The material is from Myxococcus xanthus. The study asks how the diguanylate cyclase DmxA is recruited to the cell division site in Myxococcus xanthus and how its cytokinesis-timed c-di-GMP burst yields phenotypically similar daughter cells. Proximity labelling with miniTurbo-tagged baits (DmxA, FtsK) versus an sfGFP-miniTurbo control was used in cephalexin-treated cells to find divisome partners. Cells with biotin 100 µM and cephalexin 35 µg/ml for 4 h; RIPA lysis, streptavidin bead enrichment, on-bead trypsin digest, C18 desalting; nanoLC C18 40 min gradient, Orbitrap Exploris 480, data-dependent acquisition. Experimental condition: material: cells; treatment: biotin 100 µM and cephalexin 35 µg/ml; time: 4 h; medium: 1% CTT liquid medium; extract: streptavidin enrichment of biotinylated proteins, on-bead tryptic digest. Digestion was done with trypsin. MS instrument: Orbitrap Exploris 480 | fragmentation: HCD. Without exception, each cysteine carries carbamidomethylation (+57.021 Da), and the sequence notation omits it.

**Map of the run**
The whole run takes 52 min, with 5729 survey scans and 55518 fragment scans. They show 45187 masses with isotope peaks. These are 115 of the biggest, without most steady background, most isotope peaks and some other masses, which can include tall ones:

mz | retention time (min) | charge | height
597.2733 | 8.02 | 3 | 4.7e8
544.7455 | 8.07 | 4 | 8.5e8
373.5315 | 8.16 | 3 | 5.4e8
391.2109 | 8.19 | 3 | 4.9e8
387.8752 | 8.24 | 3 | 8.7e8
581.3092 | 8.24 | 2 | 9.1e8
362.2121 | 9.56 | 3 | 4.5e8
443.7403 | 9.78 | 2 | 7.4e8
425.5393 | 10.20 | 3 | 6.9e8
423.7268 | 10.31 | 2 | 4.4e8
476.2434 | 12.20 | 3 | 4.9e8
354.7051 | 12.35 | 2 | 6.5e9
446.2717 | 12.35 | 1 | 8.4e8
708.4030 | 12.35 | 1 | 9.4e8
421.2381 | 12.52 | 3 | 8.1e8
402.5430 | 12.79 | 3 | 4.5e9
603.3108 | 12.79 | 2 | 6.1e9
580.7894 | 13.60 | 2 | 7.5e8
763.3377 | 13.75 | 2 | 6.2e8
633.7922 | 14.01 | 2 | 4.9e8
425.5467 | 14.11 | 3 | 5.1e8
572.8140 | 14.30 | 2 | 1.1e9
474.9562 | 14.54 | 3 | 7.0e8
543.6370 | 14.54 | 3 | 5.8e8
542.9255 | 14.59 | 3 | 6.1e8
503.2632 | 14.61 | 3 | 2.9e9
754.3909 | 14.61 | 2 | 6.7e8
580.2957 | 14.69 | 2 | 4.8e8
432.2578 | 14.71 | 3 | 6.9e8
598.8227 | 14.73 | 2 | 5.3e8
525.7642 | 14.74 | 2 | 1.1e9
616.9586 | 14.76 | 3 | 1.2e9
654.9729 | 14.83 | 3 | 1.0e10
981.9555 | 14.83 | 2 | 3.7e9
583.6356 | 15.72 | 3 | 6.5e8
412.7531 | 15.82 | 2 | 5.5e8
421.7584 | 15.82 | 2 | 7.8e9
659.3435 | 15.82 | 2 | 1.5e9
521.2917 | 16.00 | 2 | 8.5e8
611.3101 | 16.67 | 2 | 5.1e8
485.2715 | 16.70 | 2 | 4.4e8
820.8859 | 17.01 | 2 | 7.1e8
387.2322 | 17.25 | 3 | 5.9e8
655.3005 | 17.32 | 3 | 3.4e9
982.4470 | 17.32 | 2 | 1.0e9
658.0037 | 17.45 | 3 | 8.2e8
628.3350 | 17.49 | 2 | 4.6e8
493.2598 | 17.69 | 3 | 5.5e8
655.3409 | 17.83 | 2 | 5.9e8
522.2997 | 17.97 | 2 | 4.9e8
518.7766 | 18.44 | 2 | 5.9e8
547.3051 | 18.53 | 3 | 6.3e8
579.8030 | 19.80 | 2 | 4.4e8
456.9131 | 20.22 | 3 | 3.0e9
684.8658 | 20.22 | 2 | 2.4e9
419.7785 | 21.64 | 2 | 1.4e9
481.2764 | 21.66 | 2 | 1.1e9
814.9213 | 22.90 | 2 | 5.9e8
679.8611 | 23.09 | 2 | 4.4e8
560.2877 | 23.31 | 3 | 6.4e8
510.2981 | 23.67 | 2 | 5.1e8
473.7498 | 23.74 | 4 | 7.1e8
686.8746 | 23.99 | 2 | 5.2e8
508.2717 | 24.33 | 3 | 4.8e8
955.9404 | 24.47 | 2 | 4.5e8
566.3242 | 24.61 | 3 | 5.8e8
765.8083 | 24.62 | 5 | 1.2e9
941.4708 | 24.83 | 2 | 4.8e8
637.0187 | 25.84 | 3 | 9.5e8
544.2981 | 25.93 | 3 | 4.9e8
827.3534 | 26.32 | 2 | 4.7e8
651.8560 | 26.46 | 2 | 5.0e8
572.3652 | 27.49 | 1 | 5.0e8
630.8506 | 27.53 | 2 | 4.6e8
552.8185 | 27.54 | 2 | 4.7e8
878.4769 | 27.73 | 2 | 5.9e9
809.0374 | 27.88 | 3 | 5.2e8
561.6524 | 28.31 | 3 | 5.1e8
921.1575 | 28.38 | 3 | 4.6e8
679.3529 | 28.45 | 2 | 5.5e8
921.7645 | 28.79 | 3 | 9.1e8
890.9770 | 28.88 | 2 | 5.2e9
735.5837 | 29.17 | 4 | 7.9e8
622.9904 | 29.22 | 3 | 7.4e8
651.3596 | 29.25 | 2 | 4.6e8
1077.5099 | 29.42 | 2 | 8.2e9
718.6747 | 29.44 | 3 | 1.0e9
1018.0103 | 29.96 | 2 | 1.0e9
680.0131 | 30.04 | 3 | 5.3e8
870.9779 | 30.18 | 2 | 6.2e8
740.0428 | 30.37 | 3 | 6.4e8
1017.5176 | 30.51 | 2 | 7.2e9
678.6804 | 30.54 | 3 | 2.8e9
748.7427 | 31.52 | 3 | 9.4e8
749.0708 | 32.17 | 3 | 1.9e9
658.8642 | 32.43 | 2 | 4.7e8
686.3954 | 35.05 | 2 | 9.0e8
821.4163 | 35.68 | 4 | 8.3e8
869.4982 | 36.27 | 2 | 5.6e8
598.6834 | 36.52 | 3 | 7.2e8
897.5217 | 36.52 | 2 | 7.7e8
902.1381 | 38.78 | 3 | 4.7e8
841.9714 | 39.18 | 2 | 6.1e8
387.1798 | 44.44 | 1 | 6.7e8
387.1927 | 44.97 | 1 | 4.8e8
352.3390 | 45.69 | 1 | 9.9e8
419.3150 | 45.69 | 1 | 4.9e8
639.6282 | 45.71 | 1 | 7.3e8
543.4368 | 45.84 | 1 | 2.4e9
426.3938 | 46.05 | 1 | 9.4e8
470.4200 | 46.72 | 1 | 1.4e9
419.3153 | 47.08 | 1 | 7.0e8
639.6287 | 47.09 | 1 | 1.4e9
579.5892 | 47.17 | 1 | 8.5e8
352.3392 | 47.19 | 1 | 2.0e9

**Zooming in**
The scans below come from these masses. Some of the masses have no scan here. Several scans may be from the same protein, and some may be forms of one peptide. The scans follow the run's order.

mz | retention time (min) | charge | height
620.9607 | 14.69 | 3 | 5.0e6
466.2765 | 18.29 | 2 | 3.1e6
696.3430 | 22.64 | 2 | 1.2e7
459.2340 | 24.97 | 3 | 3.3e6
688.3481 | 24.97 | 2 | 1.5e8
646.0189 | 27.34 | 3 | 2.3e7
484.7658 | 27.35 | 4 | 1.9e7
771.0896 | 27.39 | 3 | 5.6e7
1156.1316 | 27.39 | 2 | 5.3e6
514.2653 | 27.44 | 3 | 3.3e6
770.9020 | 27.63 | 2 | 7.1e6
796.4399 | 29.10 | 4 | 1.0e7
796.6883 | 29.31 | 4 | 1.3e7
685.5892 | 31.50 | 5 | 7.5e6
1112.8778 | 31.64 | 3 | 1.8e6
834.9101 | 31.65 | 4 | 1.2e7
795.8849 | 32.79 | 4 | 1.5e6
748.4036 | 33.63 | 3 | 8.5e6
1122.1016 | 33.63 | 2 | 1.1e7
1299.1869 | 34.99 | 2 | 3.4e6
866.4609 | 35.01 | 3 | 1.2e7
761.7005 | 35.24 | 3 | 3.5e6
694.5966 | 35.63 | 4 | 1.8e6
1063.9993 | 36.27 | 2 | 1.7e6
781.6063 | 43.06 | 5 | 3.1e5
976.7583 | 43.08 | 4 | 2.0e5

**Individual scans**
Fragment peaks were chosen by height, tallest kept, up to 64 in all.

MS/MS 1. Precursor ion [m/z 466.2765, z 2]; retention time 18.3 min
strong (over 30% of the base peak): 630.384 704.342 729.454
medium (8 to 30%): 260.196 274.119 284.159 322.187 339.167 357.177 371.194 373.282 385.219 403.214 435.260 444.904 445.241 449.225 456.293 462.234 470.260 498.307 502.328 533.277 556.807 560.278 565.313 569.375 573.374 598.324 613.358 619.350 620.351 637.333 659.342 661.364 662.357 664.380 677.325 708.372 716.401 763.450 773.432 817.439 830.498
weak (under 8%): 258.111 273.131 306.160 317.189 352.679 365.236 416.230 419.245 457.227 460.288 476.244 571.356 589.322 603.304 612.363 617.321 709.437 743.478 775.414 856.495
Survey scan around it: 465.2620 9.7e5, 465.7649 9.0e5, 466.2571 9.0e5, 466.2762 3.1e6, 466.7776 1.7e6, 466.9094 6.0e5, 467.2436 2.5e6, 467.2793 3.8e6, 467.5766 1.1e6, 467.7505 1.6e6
Matches:
* TTVQEILK, probability 0.99
Explained peaks:
m/z 729.454: y6
m/z 630.384: y5
m/z 830.498: y7
m/z 613.358: y5-NH3
m/z 357.177: int(VQE)
m/z 502.328: y4
m/z 260.196: y2
m/z 284.159: b3-H2O
m/z 470.260: int(VQEI)
m/z 373.282: y3
m/z 339.167: int(VQE-H2O)
m/z 371.194: int(QEI)
m/z 612.363: y5-H2O
m/z 365.236: y6 2+

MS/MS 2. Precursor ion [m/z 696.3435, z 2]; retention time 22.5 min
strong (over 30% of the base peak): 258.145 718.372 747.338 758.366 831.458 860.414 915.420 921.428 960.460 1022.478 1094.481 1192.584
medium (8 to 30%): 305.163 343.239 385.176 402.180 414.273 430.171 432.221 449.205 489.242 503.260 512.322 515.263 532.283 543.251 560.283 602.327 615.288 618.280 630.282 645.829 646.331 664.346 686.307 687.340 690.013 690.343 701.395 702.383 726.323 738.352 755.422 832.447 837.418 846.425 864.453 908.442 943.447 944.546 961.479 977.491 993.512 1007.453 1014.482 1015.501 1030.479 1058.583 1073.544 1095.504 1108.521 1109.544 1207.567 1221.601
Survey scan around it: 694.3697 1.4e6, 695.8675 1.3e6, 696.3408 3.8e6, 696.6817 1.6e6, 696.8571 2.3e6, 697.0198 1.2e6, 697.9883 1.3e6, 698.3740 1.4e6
Matches:
* IALSM[Oxidation]IEDAEQR, probability 0.99
Explained peaks:
m/z 747.338: y6
m/z 1094.481: y9
m/z 860.414: y7
m/z 960.460: b9
m/z 1007.453: y8
m/z 1030.479: y9-CH4SO
m/z 943.447: y8-CH4SO
m/z 618.280: y5
m/z 532.283: b5
m/z 1207.567: y10
m/z 432.221: y3
m/z 503.260: y4
m/z 687.340: parent-H2O 2+
m/z 664.346: parent-CH4SO 2+

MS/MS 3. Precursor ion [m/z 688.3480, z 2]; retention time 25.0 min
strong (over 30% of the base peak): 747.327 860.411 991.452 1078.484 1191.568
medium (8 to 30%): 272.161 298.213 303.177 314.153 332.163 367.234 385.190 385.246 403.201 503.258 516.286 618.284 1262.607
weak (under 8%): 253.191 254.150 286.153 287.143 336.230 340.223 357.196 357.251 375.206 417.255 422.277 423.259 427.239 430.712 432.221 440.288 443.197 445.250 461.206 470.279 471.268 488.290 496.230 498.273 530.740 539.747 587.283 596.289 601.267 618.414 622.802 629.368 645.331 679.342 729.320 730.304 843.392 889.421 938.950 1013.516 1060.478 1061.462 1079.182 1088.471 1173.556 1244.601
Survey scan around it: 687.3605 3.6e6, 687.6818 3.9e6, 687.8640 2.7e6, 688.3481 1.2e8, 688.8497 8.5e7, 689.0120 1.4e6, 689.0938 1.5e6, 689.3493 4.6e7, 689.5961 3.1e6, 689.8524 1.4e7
Against scan 2, the neutral mass is about 15.99 Da lighter. The peaks in common include that scan's y3, y4, y5, y6 and y7. Shifted by that mass: that scan's b5 to 516.286, y8 to 991.452, y9 to 1078.484, y10 to 1191.568.
Matches:
* IALSMIEDAEQR, probability 0.99
Explained peaks:
m/z 1078.484: y9
m/z 860.411: y7
m/z 747.327: y6
m/z 991.452: y8
m/z 1191.568: y10
m/z 618.284: y5
m/z 503.258: y4
m/z 1262.607: y11
m/z 303.177: y2
m/z 314.153: int(LSM-H2O)
m/z 298.213: b3
m/z 403.201: int(ALSM)
m/z 516.286: b5
m/z 367.234: b4-H2O
m/z 272.161: int(ALS)
m/z 385.246: b4
m/z 332.163: int(LSM)
m/z 498.273: b5-H2O
m/z 432.221: y3
m/z 1060.478: y9-H2O
m/z 729.320: y6-H2O
m/z 488.290: a5
m/z 254.150: int(ALS-H2O)
m/z 496.230: y8 2+
m/z 445.250: int(LSMI)
m/z 596.289: y10 2+
m/z 1061.462: y9-NH3
m/z 730.304: y6-NH3
m/z 1173.556: y10-H2O
m/z 430.712: y7 2+
m/z 679.342: parent-H2O 2+
m/z 530.740: y9-H2O 2+
m/z 286.153: y2-NH3
m/z 587.283: y10-H2O 2+
m/z 843.392: y7-NH3
m/z 539.747: y9 2+
m/z 357.251: a4
m/z 629.368: b6
m/z 622.802: y11-H2O 2+
m/z 461.206: int(SMIE)
m/z 1244.601: y11-H2O

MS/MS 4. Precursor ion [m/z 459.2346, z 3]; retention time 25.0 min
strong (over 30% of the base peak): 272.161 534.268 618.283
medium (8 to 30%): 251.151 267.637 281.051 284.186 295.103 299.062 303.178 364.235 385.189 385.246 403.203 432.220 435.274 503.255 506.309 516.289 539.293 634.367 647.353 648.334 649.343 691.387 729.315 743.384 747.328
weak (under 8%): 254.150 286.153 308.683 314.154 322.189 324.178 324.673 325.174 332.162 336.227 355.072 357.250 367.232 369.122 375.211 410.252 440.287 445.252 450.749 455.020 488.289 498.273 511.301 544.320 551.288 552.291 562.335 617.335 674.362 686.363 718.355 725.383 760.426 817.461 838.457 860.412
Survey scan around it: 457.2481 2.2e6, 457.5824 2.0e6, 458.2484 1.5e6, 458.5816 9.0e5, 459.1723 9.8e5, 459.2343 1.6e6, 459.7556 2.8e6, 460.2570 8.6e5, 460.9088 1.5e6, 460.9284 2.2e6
The same neutral mass as scan 3, in a different charge state and at about the same time. The peaks in common include that scan's b4, b5, y2, y3, y4, y5, y6 and y7.
Matches:
* IALSMIEDAEQR, probability 0.99
Explained peaks:
m/z 618.283: y5
m/z 747.328: y6
m/z 503.255: y4
m/z 303.178: y2
m/z 432.220: y3
m/z 403.203: int(ALSM)
m/z 729.315: y6-H2O
m/z 516.289: b5
m/z 385.246: b4
m/z 498.273: b5-H2O
m/z 314.154: int(LSM-H2O)
m/z 860.412: y7
m/z 286.153: y2-NH3
m/z 332.162: int(LSM)
m/z 367.232: b4-H2O
m/z 488.289: a5
m/z 445.252: int(LSMI)
m/z 357.250: a4
Further peaks fit a co-eluting peptide: TGLLPFDR, charge 2, m/z 459.76; its peaks: b3 272.161, y4 534.268, y5 647.353, y7 817.461

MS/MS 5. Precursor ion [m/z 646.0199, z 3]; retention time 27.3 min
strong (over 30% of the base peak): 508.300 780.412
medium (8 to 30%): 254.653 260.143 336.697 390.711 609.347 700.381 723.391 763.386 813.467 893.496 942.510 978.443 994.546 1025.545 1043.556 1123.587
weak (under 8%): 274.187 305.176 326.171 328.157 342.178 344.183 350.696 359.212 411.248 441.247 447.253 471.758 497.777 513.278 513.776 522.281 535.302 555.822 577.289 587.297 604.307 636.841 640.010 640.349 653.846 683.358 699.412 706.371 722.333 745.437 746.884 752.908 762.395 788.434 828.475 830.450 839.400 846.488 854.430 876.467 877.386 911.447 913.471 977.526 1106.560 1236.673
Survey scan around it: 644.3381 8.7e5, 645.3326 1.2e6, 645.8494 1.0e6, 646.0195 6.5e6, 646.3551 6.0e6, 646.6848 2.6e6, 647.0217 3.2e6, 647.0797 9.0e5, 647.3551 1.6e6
Matches:
* MKVNNILETIGNTPHVR, probability 0.99
Explained peaks:
m/z 780.412: y7
m/z 508.300: y4
m/z 723.391: y6
m/z 1043.556: b9
m/z 700.381: b6
m/z 763.386: y7-NH3
m/z 893.496: y8
m/z 994.546: y9
m/z 942.510: b8
m/z 1025.545: b9-H2O
m/z 254.653: y4 2+
m/z 1123.587: y10
m/z 609.347: y5
m/z 260.143: b2
m/z 813.467: b7
m/z 390.711: y7 2+
m/z 762.395: y7-H2O
m/z 640.349: parent-NH3 3+
m/z 1236.673: y11
m/z 513.776: b9-H2O 2+ M+1
m/z 342.178: b6-NH3 2+
m/z 683.358: b6-NH3
m/z 522.281: b9 2+
m/z 274.187: y2
m/z 447.253: y8 2+
m/z 359.212: b3
m/z 587.297: b5
m/z 513.278: b9-H2O 2+
m/z 411.248: y3
m/z 497.777: y9 2+
m/z 471.758: b8 2+
m/z 326.171: int(LET-H2O)
m/z 441.247: int(VNNI)
m/z 350.696: b6 2+
m/z 305.176: y5 2+
m/z 830.450: y15-NH3 2+
m/z 876.467: y8-NH3
m/z 344.183: int(LET)
m/z 640.010: parent-H2O 3+
m/z 1106.560: y10-NH3
m/z 977.526: y9-NH3

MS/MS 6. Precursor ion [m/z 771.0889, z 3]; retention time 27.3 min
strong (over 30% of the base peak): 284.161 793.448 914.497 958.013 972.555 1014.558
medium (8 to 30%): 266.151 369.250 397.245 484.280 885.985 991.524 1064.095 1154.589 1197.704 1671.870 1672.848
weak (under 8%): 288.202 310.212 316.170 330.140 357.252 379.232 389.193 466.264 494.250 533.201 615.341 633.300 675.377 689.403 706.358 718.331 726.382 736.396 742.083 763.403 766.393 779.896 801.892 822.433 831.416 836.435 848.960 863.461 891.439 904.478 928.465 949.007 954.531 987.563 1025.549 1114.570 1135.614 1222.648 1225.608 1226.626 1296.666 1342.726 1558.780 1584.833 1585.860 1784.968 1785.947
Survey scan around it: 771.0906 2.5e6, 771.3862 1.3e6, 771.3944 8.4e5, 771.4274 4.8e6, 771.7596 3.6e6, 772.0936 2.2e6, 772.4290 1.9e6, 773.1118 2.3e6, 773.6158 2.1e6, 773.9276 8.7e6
Matches:
* SPVISGGQPGPHPIQGIGAGFIPK, probability 0.90
Explained peaks:
m/z 958.013: y20 2+
m/z 284.161: b3
m/z 1014.558: y21 2+
m/z 793.448: y16 2+
m/z 914.497: y19 2+
m/z 397.245: b4
m/z 1064.095: y22 2+
m/z 369.250: a4
m/z 1197.704: y12
m/z 266.151: b3-H2O
m/z 484.280: b5
m/z 885.985: y18 2+
m/z 742.083: y23 3+
m/z 357.252: y3
m/z 726.382: b8
m/z 689.403: y7
m/z 310.212: int(PVI)
m/z 615.341: y6-NH3
m/z 848.960: y17-NH3 2+
m/z 987.563: y10
m/z 904.478: b20 2+
m/z 1025.549: b22-H2O 2+
m/z 379.232: b4-H2O
m/z 1114.570: b12
m/z 330.140: int(SGGQ)
m/z 466.264: b5-H2O
m/z 949.007: y20-H2O 2+
m/z 389.193: int(PGPH)
m/z 736.396: y15-NH3 2+
Further peaks fit a co-eluting peptide: LMAAYGATFELTPR, charge 2, m/z 770.90; its peaks: b3 316.170, y7 863.461, y9 991.524, y10 1154.589, y12 1296.666

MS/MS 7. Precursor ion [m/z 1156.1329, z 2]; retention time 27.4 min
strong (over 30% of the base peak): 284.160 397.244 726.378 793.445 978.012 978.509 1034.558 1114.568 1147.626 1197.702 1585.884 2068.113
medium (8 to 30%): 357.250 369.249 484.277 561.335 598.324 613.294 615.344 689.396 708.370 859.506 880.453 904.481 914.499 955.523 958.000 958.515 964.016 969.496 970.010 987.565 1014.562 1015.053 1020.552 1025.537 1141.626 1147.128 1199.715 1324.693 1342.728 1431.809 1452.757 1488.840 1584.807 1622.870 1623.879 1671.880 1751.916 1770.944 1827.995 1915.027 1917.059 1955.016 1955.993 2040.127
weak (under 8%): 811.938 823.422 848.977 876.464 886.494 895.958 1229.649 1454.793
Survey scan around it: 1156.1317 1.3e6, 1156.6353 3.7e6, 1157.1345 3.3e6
Same neutral mass as scan 6, in a different charge state and at about the same time. The peaks in common include that scan's y3, y7, y10, y12, y16 2+, y19 2+, y20 2+ and y21 2+.
Matches:
* SPVISGGQPGPHPIQGIGAGFIPK, probability 0.98
Explained peaks:
m/z 1585.884: y16
m/z 726.378: b8
m/z 2068.113: b22
m/z 978.509: b21 2+ M+1
m/z 284.160: b3
m/z 1034.558: b22 2+
m/z 1114.568: b12
m/z 1147.626: parent-NH3 2+
m/z 978.012: b21 2+
m/z 1197.702: y12
m/z 397.244: b4
m/z 793.445: y16 2+
m/z 689.396: y7
m/z 357.250: y3
m/z 1147.128: parent-H2O 2+
m/z 615.344: y6-NH3
m/z 1955.016: b21
m/z 1623.879: b17 M+1
m/z 1915.027: y20
m/z 1622.870: b17
m/z 484.277: b5
m/z 1014.562: y21 2+
m/z 561.335: y5
m/z 708.370: b8-H2O
m/z 969.496: b21-NH3 2+
m/z 958.000: y20 2+
m/z 369.249: a4
m/z 1452.757: b15
m/z 1025.537: b22-H2O 2+
m/z 1324.693: b14
m/z 904.481: b20 2+
m/z 859.506: y9
m/z 914.499: y19 2+
m/z 1431.809: y14
m/z 1827.995: y19
m/z 987.565: y10
m/z 880.453: b10
m/z 1770.944: y18
m/z 1488.840: y15
m/z 598.324: b7
m/z 811.938: b17 2+
m/z 823.422: b9
m/z 848.977: y17-NH3 2+
m/z 895.958: b20-NH3 2+

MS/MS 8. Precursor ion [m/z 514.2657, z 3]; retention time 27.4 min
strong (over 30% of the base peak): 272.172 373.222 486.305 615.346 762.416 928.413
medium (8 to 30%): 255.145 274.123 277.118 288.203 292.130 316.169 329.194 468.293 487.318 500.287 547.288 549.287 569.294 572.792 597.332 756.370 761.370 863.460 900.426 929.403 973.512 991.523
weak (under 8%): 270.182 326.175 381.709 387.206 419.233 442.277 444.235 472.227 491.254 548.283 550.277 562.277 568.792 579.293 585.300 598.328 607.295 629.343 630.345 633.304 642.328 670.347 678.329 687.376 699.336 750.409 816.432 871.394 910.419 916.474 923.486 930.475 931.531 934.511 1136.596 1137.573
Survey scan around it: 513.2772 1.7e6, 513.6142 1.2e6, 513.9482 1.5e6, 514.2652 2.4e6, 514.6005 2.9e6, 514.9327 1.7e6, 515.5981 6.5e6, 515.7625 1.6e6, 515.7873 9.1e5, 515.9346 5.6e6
Matches:
* LMAAYGATFELTPR, probability 0.99
Explained peaks:
m/z 615.346: y5
m/z 486.305: y4
m/z 762.416: y6
m/z 373.222: y3
m/z 272.172: y2
m/z 255.145: y2-NH3
m/z 597.332: y5-H2O
m/z 863.460: y7
m/z 991.523: y9
m/z 973.512: y9-H2O
m/z 277.118: int(FE)
m/z 761.370: b8-H2O
m/z 316.169: b3
m/z 292.130: int(AYG)
m/z 274.123: int(MAA)
m/z 468.293: y4-H2O
m/z 569.294: y10-H2O 2+ M+1
m/z 607.295: b6
m/z 387.206: b4
m/z 934.511: y8
m/z 568.792: y10-H2O 2+
m/z 1137.573: y10-NH3
m/z 550.277: b5
m/z 678.329: b7
m/z 381.709: y6 2+
m/z 598.328: y5-NH3
m/z 579.293: a6
m/z 491.254: int(TFEL)

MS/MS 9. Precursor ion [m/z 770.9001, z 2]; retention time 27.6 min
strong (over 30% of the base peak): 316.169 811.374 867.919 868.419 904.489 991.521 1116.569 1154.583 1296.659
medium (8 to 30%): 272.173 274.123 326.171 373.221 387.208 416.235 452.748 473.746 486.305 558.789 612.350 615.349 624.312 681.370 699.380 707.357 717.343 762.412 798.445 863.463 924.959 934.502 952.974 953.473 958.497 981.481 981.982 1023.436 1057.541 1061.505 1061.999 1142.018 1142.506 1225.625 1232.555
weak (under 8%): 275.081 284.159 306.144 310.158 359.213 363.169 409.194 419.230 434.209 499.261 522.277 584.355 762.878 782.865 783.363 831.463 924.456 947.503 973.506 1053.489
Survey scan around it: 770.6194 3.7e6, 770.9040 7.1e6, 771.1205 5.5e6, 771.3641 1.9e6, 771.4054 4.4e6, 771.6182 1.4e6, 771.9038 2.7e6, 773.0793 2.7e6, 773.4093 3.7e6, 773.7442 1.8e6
The same neutral mass as scan 8, at another charge and at about the same time. The peaks in common include that scan's y2, y3, y4, y5, y6, y7, y8 and y9.
Matches:
* LMAAYGATFELTPR, probability 0.90
Explained peaks:
m/z 991.521: y9
m/z 1154.583: y10
m/z 316.169: b3
m/z 1296.659: y12
m/z 1225.625: y11
m/z 863.463: y7
m/z 762.412: y6
m/z 272.173: y2
m/z 934.502: y8
m/z 387.208: b4
m/z 373.221: y3
m/z 274.123: int(MAA)
m/z 615.349: y5
m/z 486.305: y4
m/z 306.144: int(AAY)
m/z 359.213: a4
m/z 973.506: y9-H2O
m/z 363.169: int(AAYG)

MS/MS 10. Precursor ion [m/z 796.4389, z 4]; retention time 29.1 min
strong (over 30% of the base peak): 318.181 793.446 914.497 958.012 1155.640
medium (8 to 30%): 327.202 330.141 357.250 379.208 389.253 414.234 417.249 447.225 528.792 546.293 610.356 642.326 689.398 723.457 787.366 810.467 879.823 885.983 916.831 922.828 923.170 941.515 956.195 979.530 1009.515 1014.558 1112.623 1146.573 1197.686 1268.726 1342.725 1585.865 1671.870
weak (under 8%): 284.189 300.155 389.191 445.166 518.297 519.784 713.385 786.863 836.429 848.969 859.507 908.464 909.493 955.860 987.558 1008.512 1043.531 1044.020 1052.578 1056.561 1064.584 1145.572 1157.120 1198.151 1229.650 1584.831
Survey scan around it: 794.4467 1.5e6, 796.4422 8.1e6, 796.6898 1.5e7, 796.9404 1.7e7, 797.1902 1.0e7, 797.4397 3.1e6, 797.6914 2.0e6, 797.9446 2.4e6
Against scan 7, the neutral mass is about 871.48 Da heavier. Recurring here: scan 7's y9, y10, y12, y16, y16 2+, y19 2+, y20 2+ and y21 2+. Shifted by that mass: scan 7's b3 to 1155.640 (b11 here), b4 to 1268.726 (b12 here).
Matches:
* VFAVEPTKSPVISGGQPGPHPIQGIGAGFIPK, probability 0.99
Explained peaks:
m/z 793.446: y16 2+
m/z 958.012: y20 2+
m/z 318.181: b3
m/z 1155.640: b11
m/z 914.497: y19 2+
m/z 1014.558: y21 2+
m/z 879.823: y27 3+
m/z 979.530: y30 3+
m/z 1197.686: y12
m/z 1112.623: y23 2+
m/z 327.202: int(PTK)
m/z 447.225: int(FAVE)
m/z 923.170: y28 3+ M+1
m/z 546.293: b5
m/z 417.249: b4
m/z 956.195: y29 3+ M+1
m/z 885.983: y18 2+
m/z 389.253: a4
m/z 610.356: int(PTKSPV)
m/z 1268.726: b12
m/z 689.398: y7
m/z 528.792: b10 2+
m/z 1585.865: y16
m/z 414.234: int(PTKS)
m/z 922.828: y28 3+
m/z 357.250: y3
m/z 330.141: int(SGGQ)
m/z 941.515: b9-H2O
m/z 389.191: int(PGPH)
m/z 1056.561: b10
m/z 955.860: y29 3+
m/z 519.784: b10-H2O 2+
m/z 859.507: y9
m/z 300.155: int(AVE)
m/z 848.969: y17-NH3 2+
m/z 518.297: a5
m/z 987.558: y10

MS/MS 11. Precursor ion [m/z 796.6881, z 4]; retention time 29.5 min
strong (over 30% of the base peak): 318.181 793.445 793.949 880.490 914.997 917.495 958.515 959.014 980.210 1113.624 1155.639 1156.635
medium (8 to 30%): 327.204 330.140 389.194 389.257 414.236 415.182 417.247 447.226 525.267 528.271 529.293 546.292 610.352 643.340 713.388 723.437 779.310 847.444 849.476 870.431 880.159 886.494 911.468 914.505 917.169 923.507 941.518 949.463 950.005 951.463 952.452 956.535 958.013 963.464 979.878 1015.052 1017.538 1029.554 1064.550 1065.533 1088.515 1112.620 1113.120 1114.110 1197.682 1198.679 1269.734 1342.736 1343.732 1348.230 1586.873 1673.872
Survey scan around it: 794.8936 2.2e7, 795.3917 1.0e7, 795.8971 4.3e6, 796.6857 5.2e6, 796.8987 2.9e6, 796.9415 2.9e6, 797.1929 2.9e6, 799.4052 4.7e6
Against scan 10, this peptide measures about 1.00 Da heavier. Recurring here: that scan's b3, b4, b5 and b11. Moved by the same mass, divided by the ion's charge: that scan's y12 to 1198.679, y16 to 1586.873, y16 2+ to 793.949, y18 2+ to 886.494, y19 2+ to 914.997.
Matches:
* VFAVEPTKSPVISGGQPGPHPIQ[Deamidated]GIGAGFIPK, probability 0.75
* something else, probability 0.25
Explained peaks:
m/z 959.014: y20 2+ M+1
m/z 793.949: y16 2+
m/z 318.181: b3
m/z 958.515: y20 2+
m/z 1156.635: y24 2+
m/z 880.490: y27 3+ M+1
m/z 914.997: y19 2+
m/z 1155.639: b11
m/z 1113.624: y23 2+ M+1
m/z 1015.052: y21 2+
m/z 327.204: int(PTK)
m/z 1198.679: y12
m/z 1113.120: y23 2+
m/z 880.159: y27 3+
m/z 447.226: int(FAVE)
m/z 941.518: b9-H2O
m/z 886.494: y18 2+
m/z 417.247: b4
m/z 389.257: a4
m/z 1586.873: y16
m/z 643.340: b6
m/z 414.236: int(PTKS)
m/z 849.476: y17-NH3 2+
m/z 546.292: b5
m/z 979.878: y30 3+
m/z 389.194: int(PGPH)
m/z 950.005: y20-NH3 2+
m/z 528.271: b5-H2O

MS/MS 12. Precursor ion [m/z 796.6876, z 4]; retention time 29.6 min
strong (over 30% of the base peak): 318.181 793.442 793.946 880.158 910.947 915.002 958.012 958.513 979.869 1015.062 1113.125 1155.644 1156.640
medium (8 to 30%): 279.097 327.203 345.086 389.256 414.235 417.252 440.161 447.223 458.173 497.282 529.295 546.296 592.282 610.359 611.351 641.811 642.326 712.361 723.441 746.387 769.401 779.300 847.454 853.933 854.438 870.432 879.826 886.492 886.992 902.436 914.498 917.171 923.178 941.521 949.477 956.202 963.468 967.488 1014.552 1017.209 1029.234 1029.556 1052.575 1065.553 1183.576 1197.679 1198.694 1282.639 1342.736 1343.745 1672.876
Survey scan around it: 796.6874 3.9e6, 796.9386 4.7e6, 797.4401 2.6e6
Compared with scan 10, the neutral mass is about 0.99 Da heavier. Recurring here: that scan's b3, b4, b5 and b11. Moved by the same mass, divided by the ion's charge: that scan's y12 to 1198.694, y16 2+ to 793.946, y18 2+ to 886.492, y19 2+ to 915.002, y20 2+ to 958.513.
Matches:
* VFAVEPTKSPVISGGQPGPHPIQ[Deamidated]GIGAGFIPK, probability 0.75
* something else, probability 0.25
Explained peaks:
m/z 793.946: y16 2+
m/z 958.513: y20 2+
m/z 318.181: b3
m/z 1156.640: y24 2+
m/z 915.002: y19 2+
m/z 1155.644: b11
m/z 880.158: y27 3+
m/z 1015.062: y21 2+
m/z 1113.125: y23 2+
m/z 979.869: y30 3+
m/z 1198.694: y12
m/z 956.202: y29 3+
m/z 327.203: int(PTK)
m/z 886.992: y18 2+ M+1
m/z 546.296: b5
m/z 923.178: y28 3+
m/z 886.492: y18 2+
m/z 417.252: b4
m/z 389.256: a4
m/z 941.521: b9-H2O
m/z 610.359: int(PTKSPV)
m/z 497.282: y15 3+

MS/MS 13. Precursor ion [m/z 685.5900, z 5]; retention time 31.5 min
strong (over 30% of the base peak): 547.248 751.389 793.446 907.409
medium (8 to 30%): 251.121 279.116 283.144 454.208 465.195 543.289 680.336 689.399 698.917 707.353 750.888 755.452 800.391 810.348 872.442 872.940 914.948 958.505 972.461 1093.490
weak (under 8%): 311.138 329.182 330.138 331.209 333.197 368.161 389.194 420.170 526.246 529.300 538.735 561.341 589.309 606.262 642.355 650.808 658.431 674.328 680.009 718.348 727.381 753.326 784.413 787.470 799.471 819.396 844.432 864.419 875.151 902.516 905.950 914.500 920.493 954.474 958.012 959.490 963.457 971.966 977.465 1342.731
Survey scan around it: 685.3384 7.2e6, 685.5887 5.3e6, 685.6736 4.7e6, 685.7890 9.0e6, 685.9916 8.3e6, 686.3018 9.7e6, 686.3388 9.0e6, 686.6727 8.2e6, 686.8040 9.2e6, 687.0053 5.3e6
Compared with scan 10, the neutral mass is about 241.19 Da heavier. Recurring here: that scan's y7, y16 2+, y19 2+ and y20 2+. Moved by the same mass: scan 10's b4 to 658.431 (b6 here), b5 to 787.470 (b7 here).
Matches:
* LKVFAVEPTKSPVISGGQPGPHPIQGIGAGFIPK, probability 0.60
* something else, probability 0.40
Explained peaks:
m/z 793.446: y16 2+
m/z 689.399: y7
m/z 698.917: b13 2+
m/z 755.452: b14 2+
m/z 958.505: y20 2+ M+1
m/z 658.431: b6
m/z 787.470: b7
m/z 561.341: y5
m/z 958.012: y20 2+
m/z 914.500: y19 2+
m/z 529.300: y16 3+
Further peaks fit a co-eluting peptide: FYGWPEDEKFLVPDGVR, charge 3, m/z 685.34; its peaks: b2 311.138, y3 331.209, b3 368.161, y5 543.289, y6 642.355, y8 902.516

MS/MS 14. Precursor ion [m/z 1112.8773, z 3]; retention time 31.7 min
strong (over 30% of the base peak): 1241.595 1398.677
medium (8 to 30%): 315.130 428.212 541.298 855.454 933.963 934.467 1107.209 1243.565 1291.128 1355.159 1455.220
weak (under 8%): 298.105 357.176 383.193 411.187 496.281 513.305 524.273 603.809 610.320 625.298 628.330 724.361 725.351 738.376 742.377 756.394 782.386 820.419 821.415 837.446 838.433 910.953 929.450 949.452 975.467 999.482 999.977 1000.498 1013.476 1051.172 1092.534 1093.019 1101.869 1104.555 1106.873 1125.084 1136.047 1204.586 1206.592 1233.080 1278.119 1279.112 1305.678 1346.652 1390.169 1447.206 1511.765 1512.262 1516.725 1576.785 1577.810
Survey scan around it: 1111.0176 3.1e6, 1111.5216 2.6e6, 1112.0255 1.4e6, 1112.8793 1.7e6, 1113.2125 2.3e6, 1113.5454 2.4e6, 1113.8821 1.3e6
Matches:
* ANELLSQVPNSWMPQQFENEANIEVHRR, probability 0.90
Explained peaks:
m/z 1241.595: y20 2+
m/z 1398.677: y23 2+
m/z 315.130: b3
m/z 1291.128: y21 2+
m/z 428.212: b4
m/z 934.467: y15 2+ M+1
m/z 855.454: b8
m/z 1455.220: y24 2+
m/z 933.963: y15 2+
m/z 1107.209: parent-NH3 3+
m/z 1355.159: y22 2+
m/z 541.298: b5
m/z 1233.080: y20-NH3 2+
m/z 999.977: y16 2+ M+1
m/z 838.433: b8-NH3
m/z 1512.262: y25 2+ M+1
m/z 1346.652: y22-NH3 2+
m/z 411.187: b4-NH3
m/z 999.482: y16 2+
m/z 357.176: int(NEL)
m/z 1106.873: parent-H2O 3+
m/z 756.394: b7
m/z 1390.169: y23-NH3 2+
m/z 524.273: b5-NH3
m/z 738.376: b7-H2O
m/z 513.305: a5
m/z 1092.534: y17 2+
m/z 298.105: b3-NH3
m/z 821.415: y13 2+
m/z 837.446: b8-H2O
m/z 1511.765: y25 2+
m/z 628.330: b6
m/z 1136.047: y18 2+
m/z 610.320: b6-H2O

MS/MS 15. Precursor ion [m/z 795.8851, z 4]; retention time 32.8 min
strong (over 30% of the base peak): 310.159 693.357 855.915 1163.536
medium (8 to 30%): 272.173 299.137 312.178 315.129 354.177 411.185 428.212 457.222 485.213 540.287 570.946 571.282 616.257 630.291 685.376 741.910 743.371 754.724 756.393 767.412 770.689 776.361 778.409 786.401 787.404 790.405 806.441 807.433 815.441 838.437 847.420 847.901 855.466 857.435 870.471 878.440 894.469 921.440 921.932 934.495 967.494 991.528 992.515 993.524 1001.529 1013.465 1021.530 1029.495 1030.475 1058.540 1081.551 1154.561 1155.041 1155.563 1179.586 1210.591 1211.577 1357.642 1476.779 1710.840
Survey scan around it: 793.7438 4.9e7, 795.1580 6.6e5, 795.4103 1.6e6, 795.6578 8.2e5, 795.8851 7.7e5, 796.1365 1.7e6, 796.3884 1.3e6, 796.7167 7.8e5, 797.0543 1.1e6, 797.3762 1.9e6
Against scan 14, this peptide measures about 156.10 Da lighter. The peaks in common include that scan's b3, b4, b7 and b8. Shifted by that mass, divided by the ion's charge: scan 14's y13 2+ to 743.371 (y12 2+ here), y15 2+ to 855.915 (y14 2+ here), y16 2+ to 921.440 (y15 2+ here), y20 2+ to 1163.536 (y19 2+ here).
Matches:
* ANELLSQVPNSWMPQQFENEANIEVHR, probability 0.99
Explained peaks:
m/z 855.915: y14 2+
m/z 1163.536: y19 2+
m/z 315.129: b3
m/z 855.466: b8
m/z 428.212: b4
m/z 921.440: y15 2+
m/z 540.287: y4
m/z 838.437: y7
m/z 312.178: y2
m/z 767.412: y6
m/z 571.282: y14 3+ M+1
m/z 354.177: int(PQQ)
m/z 756.393: b7
m/z 934.495: b9-H2O
m/z 570.946: y14 3+
m/z 1357.642: y11
m/z 616.257: int(PNSWM)
m/z 1710.840: y14
m/z 485.213: int(PNSW)
m/z 1155.041: y19-NH3 2+
m/z 1210.591: y10
m/z 299.137: int(PNS)
m/z 1081.551: y9
m/z 630.291: int(PQQFE)
m/z 743.371: y12 2+
m/z 411.185: b4-NH3
m/z 967.494: y8

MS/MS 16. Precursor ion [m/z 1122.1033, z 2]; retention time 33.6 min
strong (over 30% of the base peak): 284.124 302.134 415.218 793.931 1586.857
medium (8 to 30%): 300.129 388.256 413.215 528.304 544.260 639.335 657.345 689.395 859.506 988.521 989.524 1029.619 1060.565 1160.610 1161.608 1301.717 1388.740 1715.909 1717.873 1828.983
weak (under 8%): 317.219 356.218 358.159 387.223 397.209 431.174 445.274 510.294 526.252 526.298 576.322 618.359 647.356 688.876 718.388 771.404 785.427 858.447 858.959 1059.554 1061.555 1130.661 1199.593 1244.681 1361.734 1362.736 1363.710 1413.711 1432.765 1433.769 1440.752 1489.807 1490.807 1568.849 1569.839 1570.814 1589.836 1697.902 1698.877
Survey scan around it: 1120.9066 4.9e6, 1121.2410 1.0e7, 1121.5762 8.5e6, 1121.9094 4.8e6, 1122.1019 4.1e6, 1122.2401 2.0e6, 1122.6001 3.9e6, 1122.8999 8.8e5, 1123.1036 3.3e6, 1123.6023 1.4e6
Matches:
* DSVIIEPTSGNTGIGLAMVAAVK, probability 0.99
Explained peaks:
m/z 1586.857: y17
m/z 415.218: b4
m/z 284.124: b3-H2O
m/z 302.134: b3
m/z 793.931: y17 2+
m/z 1715.909: y18
m/z 528.304: b5
m/z 859.506: y9
m/z 388.256: y4
m/z 1828.983: y19
m/z 1301.717: y14
m/z 657.345: b6
m/z 1388.740: y15
m/z 689.395: y7
m/z 639.335: b6-H2O
m/z 1029.619: y11
m/z 510.294: b5-H2O
m/z 1569.839: y17-NH3
m/z 1130.661: y12
m/z 397.209: b4-H2O
m/z 1698.877: y18-NH3
m/z 1697.902: y18-H2O
m/z 387.223: a4
m/z 356.218: int(IIE)
m/z 317.219: y3
m/z 785.427: y17-NH3 2+
m/z 618.359: y6
m/z 858.447: y18 2+
m/z 1568.849: y17-H2O
m/z 1490.807: y16 M+1
m/z 1489.807: y16
Further peaks fit a co-eluting peptide: NGQLISSAGQTQNIDTTSLASLTAGNVAAMGGLAK, charge 3, m/z 1120.91; its peaks: b3 300.129, b4 413.215, y5 445.274, b5 526.298, y7 647.356, y8 718.388, b8 771.404, y11 988.521, y12 1059.554, y13 1160.610

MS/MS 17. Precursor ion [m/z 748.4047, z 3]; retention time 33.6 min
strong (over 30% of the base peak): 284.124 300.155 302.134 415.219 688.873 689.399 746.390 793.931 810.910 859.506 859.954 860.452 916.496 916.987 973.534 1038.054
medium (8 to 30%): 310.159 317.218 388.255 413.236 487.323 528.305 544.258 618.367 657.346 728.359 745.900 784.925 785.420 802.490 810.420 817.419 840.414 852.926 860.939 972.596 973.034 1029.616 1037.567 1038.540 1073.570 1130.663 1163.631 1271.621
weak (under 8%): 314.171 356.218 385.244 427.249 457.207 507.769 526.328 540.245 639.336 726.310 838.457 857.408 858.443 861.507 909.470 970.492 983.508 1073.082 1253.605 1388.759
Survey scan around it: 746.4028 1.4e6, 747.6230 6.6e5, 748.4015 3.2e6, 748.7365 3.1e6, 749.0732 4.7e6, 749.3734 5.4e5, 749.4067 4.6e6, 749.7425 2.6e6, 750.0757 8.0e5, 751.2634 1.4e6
Same neutral mass as scan 16, at another charge and at about the same time. Shared peaks include that scan's y6, y7, y9, y11, y12, y15, y17 2+ and y18 2+.
Matches:
* DSVIIEPTSGNTGIGLAMVAAVK, probability 0.99
Explained peaks:
m/z 859.506: y9
m/z 284.124: b3-H2O
m/z 793.931: y17 2+
m/z 415.219: b4
m/z 302.134: b3
m/z 689.399: y7
m/z 1029.616: y11
m/z 785.420: y17-NH3 2+
m/z 618.367: y6
m/z 784.925: y17-H2O 2+
m/z 388.255: y4
m/z 528.305: b5
m/z 317.218: y3
m/z 972.596: y10
m/z 802.490: y8
m/z 657.346: b6
m/z 487.323: y5
m/z 1130.663: y12
m/z 1271.621: b13
m/z 457.207: int(PTSGN)
m/z 858.443: y18 2+
m/z 1388.759: y15
m/z 639.336: b6-H2O
m/z 356.218: int(IIE)
m/z 1253.605: b13-H2O

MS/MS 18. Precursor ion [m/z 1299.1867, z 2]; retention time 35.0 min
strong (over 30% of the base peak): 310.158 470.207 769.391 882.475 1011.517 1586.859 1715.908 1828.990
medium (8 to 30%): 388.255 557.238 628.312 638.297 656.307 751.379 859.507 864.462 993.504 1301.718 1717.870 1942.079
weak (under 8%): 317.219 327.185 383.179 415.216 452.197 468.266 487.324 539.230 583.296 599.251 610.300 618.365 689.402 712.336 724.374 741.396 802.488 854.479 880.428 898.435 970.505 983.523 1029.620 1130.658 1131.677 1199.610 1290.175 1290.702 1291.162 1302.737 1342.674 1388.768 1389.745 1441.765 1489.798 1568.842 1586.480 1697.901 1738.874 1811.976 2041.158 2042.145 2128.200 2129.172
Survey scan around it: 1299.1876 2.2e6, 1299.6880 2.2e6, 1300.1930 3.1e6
Compared with scan 17, this peptide measures about 354.17 Da heavier. Recurring here: scan 17's y5, y6, y7, y8, y9, y11, y12 and y15. Shifted by that mass: scan 17's b3 to 656.307 (b4 here), b4 to 769.391 (b5 here), b5 to 882.475 (b6 here), b6 to 1011.517 (b7 here).
Matches:
* K[Biotin]DSVIIEPTSGNTGIGLAMVAAVK, probability 0.90
Explained peaks:
m/z 1586.859: y17
m/z 1715.908: y18
m/z 769.391: b5
m/z 470.207: b2
m/z 1011.517: b7
m/z 1828.990: y19
m/z 882.475: b6
m/z 638.297: b4-H2O
m/z 656.307: b4
m/z 1942.079: y20
m/z 557.238: b3
m/z 859.507: y9
m/z 388.255: y4
m/z 751.379: b5-H2O
m/z 628.312: a4
m/z 993.504: b7-H2O
m/z 864.462: b6-H2O
m/z 1301.718: y14
m/z 741.396: a5
m/z 1697.901: y18-H2O
m/z 689.402: y7
m/z 1388.768: y15
m/z 1029.620: y11
m/z 317.219: y3
m/z 1568.842: y17-H2O
m/z 452.197: b2-H2O
m/z 1130.658: y12
m/z 854.479: a6
m/z 618.365: y6
m/z 327.185: a1
m/z 1290.175: parent-H2O 2+
m/z 2042.145: y21 M+1
m/z 539.230: b3-H2O
m/z 487.324: y5
m/z 1489.798: y16
m/z 1738.874: b15
m/z 983.523: a7
m/z 2041.158: y21
m/z 802.488: y8
m/z 415.216: int(DSVI)
m/z 1811.976: y19-NH3

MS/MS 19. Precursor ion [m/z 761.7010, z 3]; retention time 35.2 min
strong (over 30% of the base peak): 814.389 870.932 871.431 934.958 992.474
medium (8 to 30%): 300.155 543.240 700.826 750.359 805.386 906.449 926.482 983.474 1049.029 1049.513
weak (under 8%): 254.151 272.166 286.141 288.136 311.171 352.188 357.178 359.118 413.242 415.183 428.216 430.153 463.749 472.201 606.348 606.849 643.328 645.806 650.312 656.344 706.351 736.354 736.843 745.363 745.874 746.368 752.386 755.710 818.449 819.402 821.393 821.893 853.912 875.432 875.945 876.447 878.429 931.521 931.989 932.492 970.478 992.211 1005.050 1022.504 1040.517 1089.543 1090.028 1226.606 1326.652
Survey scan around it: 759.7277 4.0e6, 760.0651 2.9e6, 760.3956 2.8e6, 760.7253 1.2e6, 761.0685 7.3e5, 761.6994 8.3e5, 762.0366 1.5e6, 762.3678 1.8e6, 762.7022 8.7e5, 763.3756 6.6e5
Matches:
* DALDGAIQVTEEDAFEFTRR, probability 0.99
Explained peaks:
m/z 992.474: y17 2+
m/z 934.958: y16 2+
m/z 871.431: y14 2+ M+1
m/z 870.932: y14 2+
m/z 814.389: y13 2+
m/z 750.359: y12 2+
m/z 1049.029: y18 2+
m/z 906.449: y15 2+
m/z 700.826: y11 2+
m/z 300.155: b3
m/z 805.386: y13-H2O 2+
m/z 926.482: y7
m/z 983.474: y17-H2O 2+
m/z 543.240: b6
m/z 357.178: int(ALDG)
m/z 1040.517: y18-NH3 2+
m/z 463.749: y7 2+
m/z 415.183: b4
m/z 286.141: int(LDG)
m/z 472.201: b5

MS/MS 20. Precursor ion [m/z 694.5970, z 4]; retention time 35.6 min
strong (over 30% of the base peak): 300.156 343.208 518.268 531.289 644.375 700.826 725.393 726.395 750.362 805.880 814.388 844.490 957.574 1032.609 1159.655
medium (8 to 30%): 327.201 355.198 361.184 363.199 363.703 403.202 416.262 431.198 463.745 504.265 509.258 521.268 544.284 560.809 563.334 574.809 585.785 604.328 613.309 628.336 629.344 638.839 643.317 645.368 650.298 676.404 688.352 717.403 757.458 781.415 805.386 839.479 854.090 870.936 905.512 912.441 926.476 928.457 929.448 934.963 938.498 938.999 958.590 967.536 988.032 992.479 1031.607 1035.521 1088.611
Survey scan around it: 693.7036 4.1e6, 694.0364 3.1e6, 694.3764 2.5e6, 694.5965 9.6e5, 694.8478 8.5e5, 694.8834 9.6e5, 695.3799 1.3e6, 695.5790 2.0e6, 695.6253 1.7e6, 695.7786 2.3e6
Against scan 19, the neutral mass is about 492.28 Da heavier. Shared peaks include that scan's y7, y7 2+, y11 2+, y12 2+, y13 2+, y14 2+, y16 2+ and y17 2+. Moved by the same mass: scan 19's b6 to 1035.521 (b10 here).
Matches:
* NLHKDALDGAIQVTEEDAFEFTRR, probability 0.90
Explained peaks:
m/z 814.388: y13 2+
m/z 750.362: y12 2+
m/z 700.826: y11 2+
m/z 300.156: int(DAL)
m/z 805.880: y13-NH3 2+
m/z 518.268: b10 2+
m/z 870.936: y14 2+
m/z 1035.521: b10
m/z 805.386: y13-H2O 2+
m/z 650.298: y10 2+
m/z 934.963: y16 2+
m/z 463.745: y7 2+
m/z 574.809: b11 2+
m/z 585.785: y9 2+
m/z 992.479: y17 2+
m/z 509.258: b10-H2O 2+
m/z 521.268: y8 2+
m/z 638.839: b12 2+
m/z 926.476: y7

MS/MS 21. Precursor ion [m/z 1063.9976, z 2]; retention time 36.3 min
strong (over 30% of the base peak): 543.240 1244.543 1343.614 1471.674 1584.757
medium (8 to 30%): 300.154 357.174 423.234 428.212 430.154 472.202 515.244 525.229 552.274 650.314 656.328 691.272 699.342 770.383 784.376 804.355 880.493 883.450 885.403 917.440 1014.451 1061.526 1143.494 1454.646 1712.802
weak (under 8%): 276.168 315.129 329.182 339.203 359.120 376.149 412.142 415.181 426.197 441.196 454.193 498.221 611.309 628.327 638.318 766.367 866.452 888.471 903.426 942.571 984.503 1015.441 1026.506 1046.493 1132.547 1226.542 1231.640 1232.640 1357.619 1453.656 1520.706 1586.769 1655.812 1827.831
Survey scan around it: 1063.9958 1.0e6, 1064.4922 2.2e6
Relative to scan 19, the neutral mass is about 156.10 Da lighter. The peaks in common include that scan's b3, b4, b5 and b6. Moved by the same mass: that scan's y7 to 770.383 (y6 here).
Matches:
* DALDGAIQVTEEDAFEFTR, probability 0.99
Explained peaks:
m/z 1244.543: y10
m/z 1471.674: y12
m/z 543.240: b6
m/z 1343.614: y11
m/z 1584.757: y13
m/z 1143.494: y9
m/z 1454.646: y12-NH3
m/z 656.328: b7
m/z 770.383: y6
m/z 1014.451: y8
m/z 525.229: b6-H2O
m/z 784.376: b8
m/z 885.403: y7
m/z 515.244: a6
m/z 357.174: int(ALDG)
m/z 423.234: y3
m/z 883.450: b9
m/z 699.342: y5
m/z 472.202: b5
m/z 1712.802: y15
m/z 300.154: b3
m/z 552.274: y4
m/z 1827.831: y16
m/z 454.193: b5-H2O
m/z 1453.656: y12-H2O
m/z 628.327: a7
m/z 276.168: y2
m/z 1655.812: y14
m/z 415.181: b4
m/z 1357.619: b13
m/z 638.318: b7-H2O
m/z 329.182: int(QVT)
m/z 1226.542: y10-H2O
m/z 984.503: b10
m/z 766.367: b8-H2O

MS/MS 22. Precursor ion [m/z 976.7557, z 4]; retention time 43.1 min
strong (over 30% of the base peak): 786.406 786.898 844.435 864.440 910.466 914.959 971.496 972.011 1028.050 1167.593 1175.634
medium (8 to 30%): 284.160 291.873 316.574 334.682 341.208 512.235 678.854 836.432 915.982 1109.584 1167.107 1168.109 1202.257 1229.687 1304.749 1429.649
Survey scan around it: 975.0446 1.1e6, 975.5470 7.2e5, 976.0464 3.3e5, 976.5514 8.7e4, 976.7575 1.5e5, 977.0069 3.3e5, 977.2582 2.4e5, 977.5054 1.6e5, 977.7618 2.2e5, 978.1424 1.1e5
Matches:
* TTVQEILKDFPEGLDYLITGVGTGGHITACAEELKK, probability 0.90
Explained peaks:
m/z 914.959: y18 2+
m/z 971.496: y19 2+
m/z 864.440: y17 2+
m/z 786.406: b14 2+
m/z 1175.634: b10
m/z 1028.050: y20 2+
m/z 910.466: y26 3+
m/z 512.235: int(PEGLD)
m/z 1109.584: y21 2+
m/z 1167.107: b21 2+
m/z 284.160: b3-H2O
m/z 678.854: y12 2+

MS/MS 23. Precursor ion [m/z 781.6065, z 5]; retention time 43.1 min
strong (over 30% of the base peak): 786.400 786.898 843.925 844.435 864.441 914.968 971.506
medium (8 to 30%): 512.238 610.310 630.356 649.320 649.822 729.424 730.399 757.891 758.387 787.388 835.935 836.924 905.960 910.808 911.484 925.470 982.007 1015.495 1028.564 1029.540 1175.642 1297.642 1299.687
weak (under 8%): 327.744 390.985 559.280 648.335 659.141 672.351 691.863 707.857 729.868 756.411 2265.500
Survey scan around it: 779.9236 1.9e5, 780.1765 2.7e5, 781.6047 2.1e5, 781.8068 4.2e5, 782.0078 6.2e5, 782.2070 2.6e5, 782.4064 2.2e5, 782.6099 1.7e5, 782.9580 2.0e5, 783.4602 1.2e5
Same neutral mass as scan 22, at another charge and at about the same time. The peaks in common include scan 22's b10, y17 2+, y18 2+ and y19 2+.
Matches:
* TTVQEILKDFPEGLDYLITGVGTGGHITACAEELKK, probability 0.90
Explained peaks:
m/z 914.968: y18 2+
m/z 786.898: y15 2+ M+1
m/z 864.441: y17 2+
m/z 786.400: y15 2+
m/z 843.925: b15 2+
m/z 971.506: y19 2+
m/z 1175.642: b10
m/z 1028.564: b9
m/z 835.935: y16 2+
m/z 925.470: b16 2+
m/z 512.238: int(PEGLD)
m/z 982.007: b17 2+
m/z 905.960: y18-H2O 2+
m/z 1029.540: b18-H2O 2+
m/z 758.387: y14 2+ M+1
m/z 610.310: y18 3+
m/z 757.891: y14 2+
m/z 1299.687: y11
m/z 672.351: b6
m/z 559.280: b5
m/z 729.868: b13 2+

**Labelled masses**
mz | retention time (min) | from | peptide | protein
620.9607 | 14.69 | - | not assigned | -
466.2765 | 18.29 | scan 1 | TTVQEILK | cysK
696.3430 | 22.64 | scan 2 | IALSM[Oxidation]IEDAEQR | cysK
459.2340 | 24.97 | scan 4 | IALSMIEDAEQR | cysK
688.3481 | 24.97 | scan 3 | IALSMIEDAEQR | cysK
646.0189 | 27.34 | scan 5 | MKVNNILETIGNTPHVR | cysK
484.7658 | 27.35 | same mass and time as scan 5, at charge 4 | MKVNNILETIGNTPHVR | cysK
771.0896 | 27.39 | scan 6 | SPVISGGQPGPHPIQGIGAGFIPK | cysK
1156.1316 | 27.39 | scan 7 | SPVISGGQPGPHPIQGIGAGFIPK | cysK
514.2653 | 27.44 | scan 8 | LMAAYGATFELTPR | cysK
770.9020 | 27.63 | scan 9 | LMAAYGATFELTPR | cysK
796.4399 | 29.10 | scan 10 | VFAVEPTKSPVISGGQPGPHPIQGIGAGFIPK | cysK
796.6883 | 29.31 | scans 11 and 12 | VFAVEPTKSPVISGGQPGPHPIQ[Deamidated]GIGAGFIPK (uncertain) | cysK, if the peptide is right
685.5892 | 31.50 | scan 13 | LKVFAVEPTKSPVISGGQPGPHPIQGIGAGFIPK (uncertain) | cysK, if the peptide is right
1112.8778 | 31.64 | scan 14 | ANELLSQVPNSWMPQQFENEANIEVHRR | cysK
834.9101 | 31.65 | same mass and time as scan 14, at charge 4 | ANELLSQVPNSWMPQQFENEANIEVHRR | cysK
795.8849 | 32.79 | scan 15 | ANELLSQVPNSWMPQQFENEANIEVHR | cysK
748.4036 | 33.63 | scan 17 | DSVIIEPTSGNTGIGLAMVAAVK | cysK
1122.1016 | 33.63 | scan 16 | DSVIIEPTSGNTGIGLAMVAAVK | cysK
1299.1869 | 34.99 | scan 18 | K[Biotin]DSVIIEPTSGNTGIGLAMVAAVK | cysK
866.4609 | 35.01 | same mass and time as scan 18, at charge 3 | K[Biotin]DSVIIEPTSGNTGIGLAMVAAVK | cysK
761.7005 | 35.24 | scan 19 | DALDGAIQVTEEDAFEFTRR | cysK
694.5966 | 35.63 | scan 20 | NLHKDALDGAIQVTEEDAFEFTRR | cysK
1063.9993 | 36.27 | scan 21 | DALDGAIQVTEEDAFEFTR | cysK
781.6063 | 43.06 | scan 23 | TTVQEILKDFPEGLDYLITGVGTGGHITACAEELKK | cysK
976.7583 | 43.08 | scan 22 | TTVQEILKDFPEGLDYLITGVGTGGHITACAEELKK | cysK

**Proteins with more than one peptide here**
- Scans 1, 2, 3, 4, 5, 6, 7, 8, 9, 10, 14, 15, 16, 17, 18, 19, 20, 21, 22 and 23: 14 peptides of Cysteine synthase (cysK, Q1DC00). These scans cover residues 1-17, 45-56, 61-84, 103-116, 127-190 and 197-252 of its 306 residues. Scans 11, 12 and 13 may belong here too.